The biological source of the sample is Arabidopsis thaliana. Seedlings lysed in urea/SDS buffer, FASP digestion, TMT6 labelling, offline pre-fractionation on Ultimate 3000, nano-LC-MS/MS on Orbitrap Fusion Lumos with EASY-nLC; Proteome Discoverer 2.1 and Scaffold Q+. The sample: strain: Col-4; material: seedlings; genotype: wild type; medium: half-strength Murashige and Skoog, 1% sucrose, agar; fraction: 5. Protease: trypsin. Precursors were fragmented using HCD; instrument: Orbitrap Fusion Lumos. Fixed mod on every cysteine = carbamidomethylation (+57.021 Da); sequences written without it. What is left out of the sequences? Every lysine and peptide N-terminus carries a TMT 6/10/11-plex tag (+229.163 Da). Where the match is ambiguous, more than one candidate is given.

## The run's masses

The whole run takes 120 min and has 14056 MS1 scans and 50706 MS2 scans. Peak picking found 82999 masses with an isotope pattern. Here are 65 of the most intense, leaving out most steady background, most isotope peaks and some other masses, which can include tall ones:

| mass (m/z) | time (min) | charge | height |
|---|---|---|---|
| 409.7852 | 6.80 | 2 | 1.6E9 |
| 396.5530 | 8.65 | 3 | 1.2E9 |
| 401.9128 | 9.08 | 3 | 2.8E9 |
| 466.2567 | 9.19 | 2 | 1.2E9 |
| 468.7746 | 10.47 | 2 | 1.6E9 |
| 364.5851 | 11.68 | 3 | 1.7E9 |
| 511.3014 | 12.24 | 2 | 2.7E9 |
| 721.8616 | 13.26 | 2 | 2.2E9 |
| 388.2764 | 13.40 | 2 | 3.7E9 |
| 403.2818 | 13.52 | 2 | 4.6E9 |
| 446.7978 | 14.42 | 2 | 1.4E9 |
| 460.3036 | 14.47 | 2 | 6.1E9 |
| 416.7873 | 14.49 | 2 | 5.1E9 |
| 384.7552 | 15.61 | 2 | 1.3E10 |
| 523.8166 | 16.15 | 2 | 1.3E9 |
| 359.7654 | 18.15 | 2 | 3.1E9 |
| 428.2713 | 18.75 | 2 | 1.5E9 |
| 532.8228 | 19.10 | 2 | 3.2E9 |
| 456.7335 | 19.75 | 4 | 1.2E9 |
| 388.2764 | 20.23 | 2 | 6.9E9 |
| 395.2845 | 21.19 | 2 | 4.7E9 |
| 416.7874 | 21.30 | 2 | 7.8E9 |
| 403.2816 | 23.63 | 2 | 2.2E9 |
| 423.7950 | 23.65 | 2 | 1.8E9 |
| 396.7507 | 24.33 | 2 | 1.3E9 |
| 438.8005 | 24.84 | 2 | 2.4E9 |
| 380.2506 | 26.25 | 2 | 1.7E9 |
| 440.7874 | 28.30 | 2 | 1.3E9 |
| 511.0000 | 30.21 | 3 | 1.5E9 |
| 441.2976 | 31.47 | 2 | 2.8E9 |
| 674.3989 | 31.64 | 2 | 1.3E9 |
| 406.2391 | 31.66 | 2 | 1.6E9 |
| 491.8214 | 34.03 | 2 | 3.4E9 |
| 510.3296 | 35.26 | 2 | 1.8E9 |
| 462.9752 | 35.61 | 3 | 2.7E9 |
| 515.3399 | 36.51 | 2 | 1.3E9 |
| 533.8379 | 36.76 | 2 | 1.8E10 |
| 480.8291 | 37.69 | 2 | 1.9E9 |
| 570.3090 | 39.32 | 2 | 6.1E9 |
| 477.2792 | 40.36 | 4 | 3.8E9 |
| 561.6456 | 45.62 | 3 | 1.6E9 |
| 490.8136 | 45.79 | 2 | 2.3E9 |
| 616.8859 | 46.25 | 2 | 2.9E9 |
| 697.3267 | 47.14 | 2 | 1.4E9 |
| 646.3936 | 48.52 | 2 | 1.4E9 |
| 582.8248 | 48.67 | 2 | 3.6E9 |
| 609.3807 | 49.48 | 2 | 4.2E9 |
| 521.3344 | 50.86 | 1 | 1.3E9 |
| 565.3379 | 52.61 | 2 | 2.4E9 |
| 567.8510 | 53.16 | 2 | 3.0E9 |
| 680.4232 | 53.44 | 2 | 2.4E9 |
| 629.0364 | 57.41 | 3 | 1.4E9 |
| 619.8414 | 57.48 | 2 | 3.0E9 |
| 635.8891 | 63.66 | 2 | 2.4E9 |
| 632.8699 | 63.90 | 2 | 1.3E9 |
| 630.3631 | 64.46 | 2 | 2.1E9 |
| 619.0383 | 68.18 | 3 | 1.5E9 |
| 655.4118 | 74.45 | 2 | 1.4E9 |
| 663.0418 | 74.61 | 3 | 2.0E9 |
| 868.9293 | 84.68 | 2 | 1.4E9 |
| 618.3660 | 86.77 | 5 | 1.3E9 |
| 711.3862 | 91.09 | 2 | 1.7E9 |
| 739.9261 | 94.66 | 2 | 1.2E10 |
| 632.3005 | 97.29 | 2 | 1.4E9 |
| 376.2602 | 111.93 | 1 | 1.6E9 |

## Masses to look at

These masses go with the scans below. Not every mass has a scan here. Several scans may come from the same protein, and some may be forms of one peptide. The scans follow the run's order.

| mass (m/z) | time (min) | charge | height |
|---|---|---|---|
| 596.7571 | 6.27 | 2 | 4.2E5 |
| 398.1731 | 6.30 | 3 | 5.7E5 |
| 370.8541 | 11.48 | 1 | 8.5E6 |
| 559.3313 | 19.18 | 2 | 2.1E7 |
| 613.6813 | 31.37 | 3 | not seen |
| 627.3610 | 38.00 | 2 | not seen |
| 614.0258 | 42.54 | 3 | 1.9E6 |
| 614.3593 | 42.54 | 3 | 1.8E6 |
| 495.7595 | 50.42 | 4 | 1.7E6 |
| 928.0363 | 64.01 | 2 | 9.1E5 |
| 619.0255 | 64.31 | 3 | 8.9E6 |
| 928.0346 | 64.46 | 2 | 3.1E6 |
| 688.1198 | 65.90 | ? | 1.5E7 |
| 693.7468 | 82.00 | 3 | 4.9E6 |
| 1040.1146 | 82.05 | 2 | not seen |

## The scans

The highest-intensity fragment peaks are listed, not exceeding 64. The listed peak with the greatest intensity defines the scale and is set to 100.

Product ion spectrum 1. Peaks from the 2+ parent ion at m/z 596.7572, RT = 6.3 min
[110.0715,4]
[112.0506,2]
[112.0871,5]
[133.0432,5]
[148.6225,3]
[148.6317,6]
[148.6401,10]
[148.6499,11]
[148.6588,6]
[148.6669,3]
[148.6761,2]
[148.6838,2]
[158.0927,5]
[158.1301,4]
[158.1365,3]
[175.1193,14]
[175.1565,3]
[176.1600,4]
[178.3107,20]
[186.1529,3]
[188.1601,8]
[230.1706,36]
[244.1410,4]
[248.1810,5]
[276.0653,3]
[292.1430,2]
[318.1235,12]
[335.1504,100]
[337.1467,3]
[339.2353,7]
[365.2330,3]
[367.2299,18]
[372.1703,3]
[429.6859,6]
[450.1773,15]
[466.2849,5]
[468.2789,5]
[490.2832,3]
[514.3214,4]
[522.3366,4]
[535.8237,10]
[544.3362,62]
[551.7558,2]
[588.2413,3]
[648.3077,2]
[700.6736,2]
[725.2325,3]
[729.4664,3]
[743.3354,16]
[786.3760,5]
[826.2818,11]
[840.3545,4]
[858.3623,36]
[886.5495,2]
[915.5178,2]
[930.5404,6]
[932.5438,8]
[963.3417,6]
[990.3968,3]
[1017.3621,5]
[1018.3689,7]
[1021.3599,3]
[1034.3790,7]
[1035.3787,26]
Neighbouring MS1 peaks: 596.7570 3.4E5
Peak identities:
175.12,y1
335.15,y2
450.18,y3
725.23,y5
826.28,y6
367.23,b1
468.28,b2
743.34,b4
372.17,b4^2
858.36,b5
429.69,b5^2
158.09,y1-NH3
318.12,y2-NH3
840.35,b5-H2O
339.24,a1
588.24,p-NH3^2
276.07,internal CD
110.07,immonium H
112.09,immonium R-NH3
133.04,immonium C(cam)
230.17,whole tag
Likeliest peptide: HTCDDCR (prob. 99%)

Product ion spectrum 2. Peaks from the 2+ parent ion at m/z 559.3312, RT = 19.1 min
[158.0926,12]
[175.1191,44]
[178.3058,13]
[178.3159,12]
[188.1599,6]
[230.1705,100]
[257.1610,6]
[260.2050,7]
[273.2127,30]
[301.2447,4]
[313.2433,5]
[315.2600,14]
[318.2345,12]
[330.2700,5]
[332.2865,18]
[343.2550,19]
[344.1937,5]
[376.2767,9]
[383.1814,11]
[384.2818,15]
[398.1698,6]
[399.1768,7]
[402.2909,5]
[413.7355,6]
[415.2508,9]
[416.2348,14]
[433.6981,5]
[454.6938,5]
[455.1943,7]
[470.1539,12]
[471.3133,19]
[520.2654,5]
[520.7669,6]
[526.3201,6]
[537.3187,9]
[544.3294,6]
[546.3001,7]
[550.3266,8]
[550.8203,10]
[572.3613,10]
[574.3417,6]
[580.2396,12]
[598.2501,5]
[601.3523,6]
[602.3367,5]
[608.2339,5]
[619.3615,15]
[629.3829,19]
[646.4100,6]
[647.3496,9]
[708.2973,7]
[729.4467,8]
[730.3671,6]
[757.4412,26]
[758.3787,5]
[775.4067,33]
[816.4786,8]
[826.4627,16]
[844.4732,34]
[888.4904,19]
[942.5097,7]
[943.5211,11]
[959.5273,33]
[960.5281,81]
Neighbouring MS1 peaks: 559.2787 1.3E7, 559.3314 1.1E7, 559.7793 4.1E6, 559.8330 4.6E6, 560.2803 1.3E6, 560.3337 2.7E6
Peak identities:
175.12,y1
546.30,y5
647.35,y6
775.41,y7
343.26,b1
471.31,b2
572.36,b3
629.38,b4
757.44,b5
844.47,b6
158.09,y1-NH3
257.16,y2-NH3
344.19,y3-NH3
758.38,y7-NH3
826.46,b6-H2O
315.26,a1
729.45,a5
816.48,a6
550.33,p-H2O^2
550.82,p-NH3^2
230.17,whole tag
Likeliest peptide: LQTGQSVR (prob. 99%)

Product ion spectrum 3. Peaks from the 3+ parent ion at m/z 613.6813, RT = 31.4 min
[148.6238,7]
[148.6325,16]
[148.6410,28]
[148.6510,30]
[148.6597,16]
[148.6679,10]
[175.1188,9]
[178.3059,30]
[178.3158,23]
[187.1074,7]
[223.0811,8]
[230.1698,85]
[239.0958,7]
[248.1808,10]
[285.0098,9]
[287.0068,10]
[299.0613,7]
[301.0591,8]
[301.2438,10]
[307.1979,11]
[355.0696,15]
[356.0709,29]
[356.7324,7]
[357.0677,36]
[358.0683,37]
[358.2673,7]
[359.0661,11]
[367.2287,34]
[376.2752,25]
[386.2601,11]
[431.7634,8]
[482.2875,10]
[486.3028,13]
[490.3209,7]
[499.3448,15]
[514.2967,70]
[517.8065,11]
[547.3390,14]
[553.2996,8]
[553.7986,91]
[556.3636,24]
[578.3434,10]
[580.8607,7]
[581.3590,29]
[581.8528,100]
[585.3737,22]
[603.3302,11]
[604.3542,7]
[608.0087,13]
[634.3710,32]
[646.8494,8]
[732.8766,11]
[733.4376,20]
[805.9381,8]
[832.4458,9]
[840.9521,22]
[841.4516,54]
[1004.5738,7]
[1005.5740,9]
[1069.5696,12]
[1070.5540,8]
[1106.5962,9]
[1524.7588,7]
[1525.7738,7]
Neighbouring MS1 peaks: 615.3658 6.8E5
Peak identities:
376.28,y1
490.32,y2
547.34,y3
634.37,y4
733.44,y5
431.76,b4^2
1106.60,b6
553.80,b6^2
603.33,b7^2
646.85,b8^2
358.27,y1-H2O
608.01,p-NH3^3
230.17,whole tag
Likeliest peptide: KGMSEDVSGNK (prob. 99%)

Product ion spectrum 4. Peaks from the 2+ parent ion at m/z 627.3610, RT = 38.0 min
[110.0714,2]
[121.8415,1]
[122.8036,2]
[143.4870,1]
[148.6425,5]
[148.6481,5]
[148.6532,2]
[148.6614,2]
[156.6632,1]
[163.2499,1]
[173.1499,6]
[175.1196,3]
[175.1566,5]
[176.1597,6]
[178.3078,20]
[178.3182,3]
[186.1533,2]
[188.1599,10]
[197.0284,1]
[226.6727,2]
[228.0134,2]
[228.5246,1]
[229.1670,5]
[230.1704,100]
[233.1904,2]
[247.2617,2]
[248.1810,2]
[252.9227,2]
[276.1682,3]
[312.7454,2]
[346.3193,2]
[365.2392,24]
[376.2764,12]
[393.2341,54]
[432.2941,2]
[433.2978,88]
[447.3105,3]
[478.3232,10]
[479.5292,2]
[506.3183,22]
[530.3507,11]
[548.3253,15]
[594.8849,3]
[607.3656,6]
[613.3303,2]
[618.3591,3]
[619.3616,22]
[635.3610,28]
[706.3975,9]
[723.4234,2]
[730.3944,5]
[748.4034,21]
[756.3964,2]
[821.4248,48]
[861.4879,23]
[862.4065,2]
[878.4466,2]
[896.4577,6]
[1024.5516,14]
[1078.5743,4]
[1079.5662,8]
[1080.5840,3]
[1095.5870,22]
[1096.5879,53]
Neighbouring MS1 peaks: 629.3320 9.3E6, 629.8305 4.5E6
Peak identities:
376.28,y1
433.30,y2
548.33,y3
619.36,y4
748.40,y5
861.49,y6
393.23,b1
506.32,b2
635.36,b3
706.40,b4
821.42,b5
878.45,b6
730.39,y5-H2O
365.24,a1
478.32,a2
607.37,a3
618.36,p-H2O^2
230.17,whole tag
Likeliest peptide: YIEADGK (prob. 99%)

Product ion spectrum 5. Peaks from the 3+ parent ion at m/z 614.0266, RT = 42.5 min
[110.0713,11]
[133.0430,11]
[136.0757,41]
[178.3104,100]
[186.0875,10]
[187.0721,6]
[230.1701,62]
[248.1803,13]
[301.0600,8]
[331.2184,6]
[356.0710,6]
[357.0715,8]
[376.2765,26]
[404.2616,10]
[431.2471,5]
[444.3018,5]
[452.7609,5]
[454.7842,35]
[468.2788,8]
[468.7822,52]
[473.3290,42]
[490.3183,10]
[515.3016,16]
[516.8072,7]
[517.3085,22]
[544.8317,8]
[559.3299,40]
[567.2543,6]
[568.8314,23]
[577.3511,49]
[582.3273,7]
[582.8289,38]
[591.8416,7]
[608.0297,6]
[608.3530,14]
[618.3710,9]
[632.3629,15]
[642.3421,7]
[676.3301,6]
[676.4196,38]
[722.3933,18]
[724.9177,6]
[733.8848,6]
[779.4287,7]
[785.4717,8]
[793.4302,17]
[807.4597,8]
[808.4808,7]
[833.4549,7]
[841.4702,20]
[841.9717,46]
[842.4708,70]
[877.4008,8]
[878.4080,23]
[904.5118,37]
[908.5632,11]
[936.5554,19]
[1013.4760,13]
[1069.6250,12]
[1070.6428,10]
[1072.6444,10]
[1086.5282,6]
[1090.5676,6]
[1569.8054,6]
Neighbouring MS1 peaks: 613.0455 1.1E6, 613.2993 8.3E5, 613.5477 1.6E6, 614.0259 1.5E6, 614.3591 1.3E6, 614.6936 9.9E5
Peak identities:
376.28,y1
490.32,y2
577.35,y3
676.42,y4
807.46,y5
904.51,y6
452.76,y6^2
1090.57,y8
404.26,b3^2
936.56,b4
468.78,b4^2
517.31,b5^2
582.83,b6^2
632.36,b7^2
908.56,a4
608.35,p-NH3^3
136.08,immonium Y
230.17,whole tag
Likeliest peptide: KYGEPMVSNK (prob. 99%)

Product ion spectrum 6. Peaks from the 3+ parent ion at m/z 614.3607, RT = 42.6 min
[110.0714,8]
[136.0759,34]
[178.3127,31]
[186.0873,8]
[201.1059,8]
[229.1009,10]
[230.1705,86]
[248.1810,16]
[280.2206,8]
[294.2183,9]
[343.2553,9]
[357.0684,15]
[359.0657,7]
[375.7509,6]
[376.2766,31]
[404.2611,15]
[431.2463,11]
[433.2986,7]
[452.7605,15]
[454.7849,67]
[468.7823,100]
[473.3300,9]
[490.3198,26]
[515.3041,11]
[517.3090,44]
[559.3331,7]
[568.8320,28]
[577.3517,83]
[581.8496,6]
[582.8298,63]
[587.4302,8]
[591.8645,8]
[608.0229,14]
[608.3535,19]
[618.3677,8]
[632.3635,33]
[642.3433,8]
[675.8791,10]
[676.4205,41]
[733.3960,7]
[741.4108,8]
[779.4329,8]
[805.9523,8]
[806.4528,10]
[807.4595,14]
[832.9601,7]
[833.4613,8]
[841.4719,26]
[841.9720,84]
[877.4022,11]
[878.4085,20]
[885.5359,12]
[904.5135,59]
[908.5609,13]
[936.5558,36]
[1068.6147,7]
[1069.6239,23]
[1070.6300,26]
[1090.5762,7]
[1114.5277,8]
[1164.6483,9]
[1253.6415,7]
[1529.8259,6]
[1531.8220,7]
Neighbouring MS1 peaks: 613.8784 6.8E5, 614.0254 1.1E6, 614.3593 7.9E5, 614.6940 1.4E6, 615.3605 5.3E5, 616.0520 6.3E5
Peak identities:
376.28,y1
490.32,y2
577.35,y3
676.42,y4
807.46,y5
904.51,y6
452.76,y6^2
1090.58,y8
1253.64,y9
587.43,b1
294.22,b1^2
375.75,b2^2
404.26,b3^2
936.56,b4
468.78,b4^2
517.31,b5^2
1164.65,b6
582.83,b6^2
632.36,b7^2
675.88,b8^2
908.56,a4
608.02,p-H2O^3
608.35,p-NH3^3
201.11,internal PM-CO
229.10,internal PM
136.08,immonium Y
230.17,whole tag
Likeliest peptide: KYGEPMVSNK selected as M+1 (prob. 99%)

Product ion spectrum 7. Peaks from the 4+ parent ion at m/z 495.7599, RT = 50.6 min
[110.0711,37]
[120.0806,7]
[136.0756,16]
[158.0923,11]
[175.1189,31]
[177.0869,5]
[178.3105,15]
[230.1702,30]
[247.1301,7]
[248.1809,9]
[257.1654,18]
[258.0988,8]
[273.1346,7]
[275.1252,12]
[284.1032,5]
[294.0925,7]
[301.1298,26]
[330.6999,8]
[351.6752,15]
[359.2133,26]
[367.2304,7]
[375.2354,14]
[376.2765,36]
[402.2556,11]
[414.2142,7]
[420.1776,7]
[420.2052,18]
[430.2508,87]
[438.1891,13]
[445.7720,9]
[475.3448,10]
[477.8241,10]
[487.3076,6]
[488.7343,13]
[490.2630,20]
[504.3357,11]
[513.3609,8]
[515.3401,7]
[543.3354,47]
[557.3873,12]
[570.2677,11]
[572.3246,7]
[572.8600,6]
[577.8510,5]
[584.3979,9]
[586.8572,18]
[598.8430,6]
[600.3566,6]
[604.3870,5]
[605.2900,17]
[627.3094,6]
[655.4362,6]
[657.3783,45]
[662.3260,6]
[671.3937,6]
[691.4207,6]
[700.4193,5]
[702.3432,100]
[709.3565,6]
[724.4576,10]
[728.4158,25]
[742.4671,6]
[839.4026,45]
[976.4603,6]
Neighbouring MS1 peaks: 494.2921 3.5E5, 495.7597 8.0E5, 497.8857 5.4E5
Peak identities:
175.12,y1
375.24,y3
490.26,y4
605.29,y5
702.34,y6
351.68,y6^2
839.40,y7
420.21,y7^2
976.46,y8
488.73,y8^2
570.27,y9^2
662.33,y11^2
359.21,b1
430.25,b2
543.34,b3
657.38,b4
728.42,b5
158.09,y1-NH3
402.26,a2
515.34,a3
700.42,a5
247.13,internal HH-CO
273.13,internal YH-CO
275.13,internal HH
301.13,internal YH
414.21,internal LYH
438.19,internal YHH
110.07,immonium H
136.08,immonium Y
230.17,whole tag
Likeliest peptide: EALNALYHHPDDTVR (prob. 99%)

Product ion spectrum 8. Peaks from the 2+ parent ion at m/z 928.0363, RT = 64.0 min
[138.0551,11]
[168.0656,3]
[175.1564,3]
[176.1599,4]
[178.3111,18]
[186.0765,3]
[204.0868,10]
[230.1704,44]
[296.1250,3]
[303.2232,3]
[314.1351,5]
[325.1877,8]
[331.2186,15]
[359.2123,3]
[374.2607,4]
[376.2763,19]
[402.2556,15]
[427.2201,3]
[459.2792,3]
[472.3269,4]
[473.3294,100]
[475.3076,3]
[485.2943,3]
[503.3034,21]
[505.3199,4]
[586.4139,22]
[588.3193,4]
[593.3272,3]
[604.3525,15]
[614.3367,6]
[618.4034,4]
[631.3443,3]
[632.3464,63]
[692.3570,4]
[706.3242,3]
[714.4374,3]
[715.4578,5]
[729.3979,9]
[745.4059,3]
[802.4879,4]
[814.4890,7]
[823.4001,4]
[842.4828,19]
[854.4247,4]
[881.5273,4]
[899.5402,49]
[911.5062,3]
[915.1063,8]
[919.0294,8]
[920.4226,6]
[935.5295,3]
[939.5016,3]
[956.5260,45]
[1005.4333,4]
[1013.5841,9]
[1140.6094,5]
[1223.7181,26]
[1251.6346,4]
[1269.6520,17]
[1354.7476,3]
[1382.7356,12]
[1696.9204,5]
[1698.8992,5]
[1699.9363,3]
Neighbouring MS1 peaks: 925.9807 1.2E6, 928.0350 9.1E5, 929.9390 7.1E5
Peak identities:
376.28,y1
473.33,y2
586.41,y3
715.46,y4
802.49,y5
899.54,y6
1013.58,y7
1223.72,y9
331.22,b1
402.26,b2
503.30,b3
632.35,b4
729.40,b5
842.48,b6
956.53,b7
1140.61,b9
1269.65,b10
1382.74,b11
881.53,y6-H2O
485.29,b3-H2O
614.34,b4-H2O
939.50,b7-NH3
1251.63,b10-H2O
303.22,a1
374.26,a2
475.31,a3
604.35,a4
814.49,a6
1354.75,a11
919.03,p-H2O^2
296.13,internal PSE-H2O
314.14,internal PSE
325.19,internal PLN
427.22,internal PSEL
230.17,whole tag
Likeliest peptide: TATEPLNPSELPK (prob. 99%)
Probably co-isolated: ESMEVDTSELEK [z=2] - y2 505.32, y3 618.40, b4 706.32, b6 920.42, y6 935.53

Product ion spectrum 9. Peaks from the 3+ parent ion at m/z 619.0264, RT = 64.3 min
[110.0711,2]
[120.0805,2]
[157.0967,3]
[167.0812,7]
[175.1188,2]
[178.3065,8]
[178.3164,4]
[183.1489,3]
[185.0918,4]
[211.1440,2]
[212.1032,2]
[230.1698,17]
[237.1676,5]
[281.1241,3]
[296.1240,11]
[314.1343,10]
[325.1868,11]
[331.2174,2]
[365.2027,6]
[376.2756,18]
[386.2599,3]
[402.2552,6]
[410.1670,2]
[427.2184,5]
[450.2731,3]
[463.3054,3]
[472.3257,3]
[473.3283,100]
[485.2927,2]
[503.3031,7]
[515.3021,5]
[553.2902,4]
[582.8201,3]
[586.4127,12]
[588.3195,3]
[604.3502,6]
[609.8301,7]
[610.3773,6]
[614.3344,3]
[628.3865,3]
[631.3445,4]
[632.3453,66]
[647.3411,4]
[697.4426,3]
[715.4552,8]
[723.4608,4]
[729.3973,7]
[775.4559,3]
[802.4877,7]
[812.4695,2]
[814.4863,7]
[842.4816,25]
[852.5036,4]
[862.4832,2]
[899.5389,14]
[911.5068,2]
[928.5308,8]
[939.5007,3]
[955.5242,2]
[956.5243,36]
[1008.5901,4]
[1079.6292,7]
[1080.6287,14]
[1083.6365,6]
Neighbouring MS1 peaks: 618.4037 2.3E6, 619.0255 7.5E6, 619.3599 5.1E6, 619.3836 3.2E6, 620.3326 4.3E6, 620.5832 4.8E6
The same neutral mass as scan 8, in a different charge state and at about the same time. Recurring here: that scan's b6, b7, y1, y2, y3, y4, y5 and y6.
Peak identities:
376.28,y1
473.33,y2
237.17,y2^2
586.41,y3
715.46,y4
802.49,y5
899.54,y6
450.27,y6^2
331.22,b1
402.26,b2
503.30,b3
632.35,b4
729.40,b5
842.48,b6
956.52,b7
697.44,y4-H2O
485.29,b3-H2O
614.33,b4-H2O
939.50,b7-NH3
604.35,a4
814.49,a6
928.53,a7
157.10,internal PS-CO
167.08,internal PS-H2O
183.15,internal PL-CO
185.09,internal PS
211.14,internal PL
212.10,internal NP
296.12,internal PSE-H2O
314.13,internal PSE
325.19,internal PLN
427.22,internal PSEL
230.17,whole tag
Likeliest peptide: TATEPLNPSELPK (prob. 99%)

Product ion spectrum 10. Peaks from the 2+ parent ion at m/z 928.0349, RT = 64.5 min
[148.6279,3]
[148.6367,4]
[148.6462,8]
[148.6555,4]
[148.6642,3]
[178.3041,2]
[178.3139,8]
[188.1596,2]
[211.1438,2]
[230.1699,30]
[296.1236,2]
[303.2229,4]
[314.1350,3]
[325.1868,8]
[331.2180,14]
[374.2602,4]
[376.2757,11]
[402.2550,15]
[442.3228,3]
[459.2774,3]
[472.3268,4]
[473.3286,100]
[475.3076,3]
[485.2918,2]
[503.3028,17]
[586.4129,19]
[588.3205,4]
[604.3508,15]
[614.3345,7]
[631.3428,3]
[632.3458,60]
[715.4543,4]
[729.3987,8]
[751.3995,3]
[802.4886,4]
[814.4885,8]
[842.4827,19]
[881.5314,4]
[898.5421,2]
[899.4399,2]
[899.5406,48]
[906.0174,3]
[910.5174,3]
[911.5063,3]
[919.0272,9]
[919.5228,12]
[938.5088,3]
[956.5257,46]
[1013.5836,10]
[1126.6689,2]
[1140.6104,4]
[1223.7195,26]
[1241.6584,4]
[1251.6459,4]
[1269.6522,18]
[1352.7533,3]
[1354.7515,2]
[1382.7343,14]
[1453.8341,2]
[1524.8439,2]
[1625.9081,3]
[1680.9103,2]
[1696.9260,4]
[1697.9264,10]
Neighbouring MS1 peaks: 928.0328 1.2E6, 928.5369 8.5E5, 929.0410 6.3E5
The same neutral mass as scan 9, at another charge and at about the same time. Shared peaks include scan 9's b6, b7, y1, y2, y3, y4, y5 and y6.
Peak identities:
376.28,y1
473.33,y2
586.41,y3
715.45,y4
802.49,y5
899.54,y6
1013.58,y7
1126.67,y8
1223.72,y9
1352.75,y10
1524.84,y12
331.22,b1
402.26,b2
503.30,b3
632.35,b4
729.40,b5
842.48,b6
956.53,b7
1140.61,b9
1269.65,b10
1382.73,b11
881.53,y6-H2O
485.29,b3-H2O
614.33,b4-H2O
938.51,b7-H2O
1251.65,b10-H2O
303.22,a1
374.26,a2
475.31,a3
604.35,a4
814.49,a6
1241.66,a10
919.03,p-H2O^2
919.52,p-NH3^2
211.14,internal PL
296.12,internal PSE-H2O
314.14,internal PSE
325.19,internal PLN
230.17,whole tag
Likeliest peptide: TATEPLNPSELPK (prob. 99%)

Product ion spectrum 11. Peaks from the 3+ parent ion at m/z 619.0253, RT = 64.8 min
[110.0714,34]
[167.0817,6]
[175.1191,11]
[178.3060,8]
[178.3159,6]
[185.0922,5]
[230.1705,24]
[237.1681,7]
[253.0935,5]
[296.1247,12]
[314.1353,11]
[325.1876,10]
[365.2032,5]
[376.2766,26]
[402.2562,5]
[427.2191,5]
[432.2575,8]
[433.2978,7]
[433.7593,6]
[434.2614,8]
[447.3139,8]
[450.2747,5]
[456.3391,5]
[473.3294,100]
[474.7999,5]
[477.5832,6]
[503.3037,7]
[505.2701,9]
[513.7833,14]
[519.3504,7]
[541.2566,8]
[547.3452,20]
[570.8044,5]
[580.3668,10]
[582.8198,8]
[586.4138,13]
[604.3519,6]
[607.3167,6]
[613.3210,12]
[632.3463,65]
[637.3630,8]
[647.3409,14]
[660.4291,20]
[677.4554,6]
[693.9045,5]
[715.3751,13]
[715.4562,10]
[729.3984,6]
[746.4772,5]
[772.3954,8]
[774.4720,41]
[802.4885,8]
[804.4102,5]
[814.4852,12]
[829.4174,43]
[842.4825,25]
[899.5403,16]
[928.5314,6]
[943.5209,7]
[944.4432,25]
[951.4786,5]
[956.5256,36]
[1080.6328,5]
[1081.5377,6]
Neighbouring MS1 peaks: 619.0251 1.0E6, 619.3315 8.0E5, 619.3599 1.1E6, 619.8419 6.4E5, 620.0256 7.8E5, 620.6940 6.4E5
The same neutral mass as scan 10, at another charge and at about the same time. The peaks in common include that scan's b6, b7, y1, y2, y3, y4, y5 and y6.
Peak identities:
376.28,y1
473.33,y2
237.17,y2^2
586.41,y3
715.46,y4
802.49,y5
899.54,y6
450.27,y6^2
402.26,b2
503.30,b3
632.35,b4
729.40,b5
842.48,b6
956.53,b7
604.35,a4
814.49,a6
928.53,a7
296.12,internal PSE-H2O
314.14,internal PSE
325.19,internal PLN
427.22,internal PSEL
230.17,whole tag
Likeliest peptide: TATEPLNPSELPK (prob. 99%)
Probably co-isolated: FGILNHDGGPGEGLSR [z=3] - y1 175.12, y4 432.26, b2 434.26, b3 547.35, b4 660.43, y7 715.38, y8 772.40, b5 774.47, y9 829.42, y10 944.44

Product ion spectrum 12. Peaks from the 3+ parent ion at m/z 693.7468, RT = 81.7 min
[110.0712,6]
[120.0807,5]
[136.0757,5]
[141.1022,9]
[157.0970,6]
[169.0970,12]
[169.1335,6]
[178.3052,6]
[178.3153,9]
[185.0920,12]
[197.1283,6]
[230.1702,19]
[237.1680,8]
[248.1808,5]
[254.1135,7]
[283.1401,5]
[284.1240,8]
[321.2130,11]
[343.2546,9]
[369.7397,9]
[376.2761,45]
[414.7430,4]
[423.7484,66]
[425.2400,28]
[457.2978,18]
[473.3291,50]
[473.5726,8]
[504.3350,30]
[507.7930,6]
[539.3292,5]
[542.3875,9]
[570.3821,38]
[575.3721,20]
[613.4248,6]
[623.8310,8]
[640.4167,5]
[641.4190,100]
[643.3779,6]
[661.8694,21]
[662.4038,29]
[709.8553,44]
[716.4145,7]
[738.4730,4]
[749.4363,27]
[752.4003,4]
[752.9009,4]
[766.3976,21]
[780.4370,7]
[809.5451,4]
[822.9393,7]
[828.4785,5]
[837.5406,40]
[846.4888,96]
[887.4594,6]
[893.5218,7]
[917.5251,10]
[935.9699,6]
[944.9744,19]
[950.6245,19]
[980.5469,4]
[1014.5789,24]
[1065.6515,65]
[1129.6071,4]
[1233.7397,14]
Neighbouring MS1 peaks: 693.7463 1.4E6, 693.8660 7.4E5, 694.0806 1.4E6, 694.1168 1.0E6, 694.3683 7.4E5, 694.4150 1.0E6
Peak identities:
376.28,y1
504.34,y2
575.37,y3
662.40,y4
749.44,y5
846.49,y6
423.75,y6^2
917.53,y7
1014.58,y8
507.79,y8^2
1129.61,y9
343.25,b1
457.30,b2
570.38,b3
641.42,b4
738.47,b5
837.54,b6
950.62,b7
1065.65,b8
1233.74,b10
828.48,y6-H2O
414.74,y6-H2O^2
542.39,a3
613.42,a4
809.55,a6
141.10,internal AP-CO
157.10,internal PS-CO
169.10,internal AP
169.13,internal PV-CO
185.09,internal PS
197.13,internal PV
284.12,internal DPA
425.24,internal PVLD
230.17,whole tag
Likeliest peptide: INIAPVLDPAPSSAQK (prob. 99%)
Probably co-isolated: NLWHLSHEGDLLEDPANEPK [z=4] - y2 473.33, b3 643.38, y4 716.41, b4 780.44, b5 893.52, b6 980.55

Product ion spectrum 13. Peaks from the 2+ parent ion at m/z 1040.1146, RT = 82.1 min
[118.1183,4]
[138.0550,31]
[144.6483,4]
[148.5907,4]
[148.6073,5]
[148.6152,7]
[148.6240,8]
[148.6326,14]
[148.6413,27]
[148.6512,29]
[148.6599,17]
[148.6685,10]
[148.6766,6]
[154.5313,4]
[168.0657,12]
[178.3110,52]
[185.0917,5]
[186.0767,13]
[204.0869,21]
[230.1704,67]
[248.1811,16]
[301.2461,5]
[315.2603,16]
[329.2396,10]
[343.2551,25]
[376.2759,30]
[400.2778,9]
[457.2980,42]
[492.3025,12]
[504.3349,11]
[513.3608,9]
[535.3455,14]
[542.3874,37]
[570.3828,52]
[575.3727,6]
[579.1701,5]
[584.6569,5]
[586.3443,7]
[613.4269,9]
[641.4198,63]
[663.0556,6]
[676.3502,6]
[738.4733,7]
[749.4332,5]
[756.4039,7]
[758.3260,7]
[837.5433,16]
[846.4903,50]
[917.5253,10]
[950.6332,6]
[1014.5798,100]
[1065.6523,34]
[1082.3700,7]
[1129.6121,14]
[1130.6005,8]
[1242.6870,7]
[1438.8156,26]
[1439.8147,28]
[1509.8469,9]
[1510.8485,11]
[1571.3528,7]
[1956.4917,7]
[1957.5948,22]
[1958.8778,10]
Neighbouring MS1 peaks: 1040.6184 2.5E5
Same neutral mass as scan 12, in a different charge state and at about the same time. Shared peaks include that scan's y1, y2, y3, y5, y6, y7, y8 and y9.
Peak identities:
376.28,y1
504.33,y2
575.37,y3
749.43,y5
846.49,y6
917.53,y7
1014.58,y8
1129.61,y9
1242.69,y10
1438.82,y12
1509.85,y13
343.26,b1
457.30,b2
570.38,b3
641.42,b4
738.47,b5
837.54,b6
950.63,b7
1065.65,b8
315.26,a1
542.39,a3
613.43,a4
185.09,internal PS
230.17,whole tag
1439.81,y12 iso1
1510.85,y13 iso1
Likeliest peptide: INIAPVLDPAPSSAQK (prob. 99%)

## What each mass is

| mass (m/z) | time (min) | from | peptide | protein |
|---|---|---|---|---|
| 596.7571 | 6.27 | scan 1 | HTCDDCR | MOS14 |
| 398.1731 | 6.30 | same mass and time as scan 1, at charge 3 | HTCDDCR | MOS14 |
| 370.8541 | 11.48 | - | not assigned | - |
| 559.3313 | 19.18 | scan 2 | LQTGQSVR | CLO (or a close relative) |
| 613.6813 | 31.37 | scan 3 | KGMSEDVSGNK | CLO (or a close relative) |
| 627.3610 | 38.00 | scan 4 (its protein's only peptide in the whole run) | YIEADGK | CRL2 (A0A178VVW0) (rests on one peptide) |
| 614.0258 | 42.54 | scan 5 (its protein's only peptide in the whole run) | KYGEPMVSNK | AHL12 (rests on one peptide) |
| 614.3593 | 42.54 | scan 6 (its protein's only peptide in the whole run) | KYGEPMVSNK selected as M+1 | AHL12 (rests on one peptide) |
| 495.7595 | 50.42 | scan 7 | EALNALYHHPDDTVR | MOS14 |
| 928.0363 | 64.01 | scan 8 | TATEPLNPSELPK | CLO (or a close relative) |
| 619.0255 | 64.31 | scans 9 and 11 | TATEPLNPSELPK | CLO (or a close relative) |
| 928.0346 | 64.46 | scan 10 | TATEPLNPSELPK | CLO (or a close relative) |
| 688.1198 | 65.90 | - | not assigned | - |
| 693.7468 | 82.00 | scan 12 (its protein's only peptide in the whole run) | INIAPVLDPAPSSAQK | LIP5 (rests on one peptide) |
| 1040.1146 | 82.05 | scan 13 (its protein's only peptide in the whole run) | INIAPVLDPAPSSAQK | LIP5 (rests on one peptide) |

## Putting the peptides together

- Scans 1 and 7: 2 peptides of Transportin MOS14 (MOS14, Q8GUL2). These scans cover residues 9-23 and 543-549 of its 958 residues.
- Scans 2, 3, 8, 9, 10 and 11: 3 peptides of 110 kDa U5 small nuclear ribonucleoprotein component CLO (CLO, Q9LNC5). These scans cover residues 515-522, 604-616 and 955-965 of its 987 residues. Each could also come from a close relative.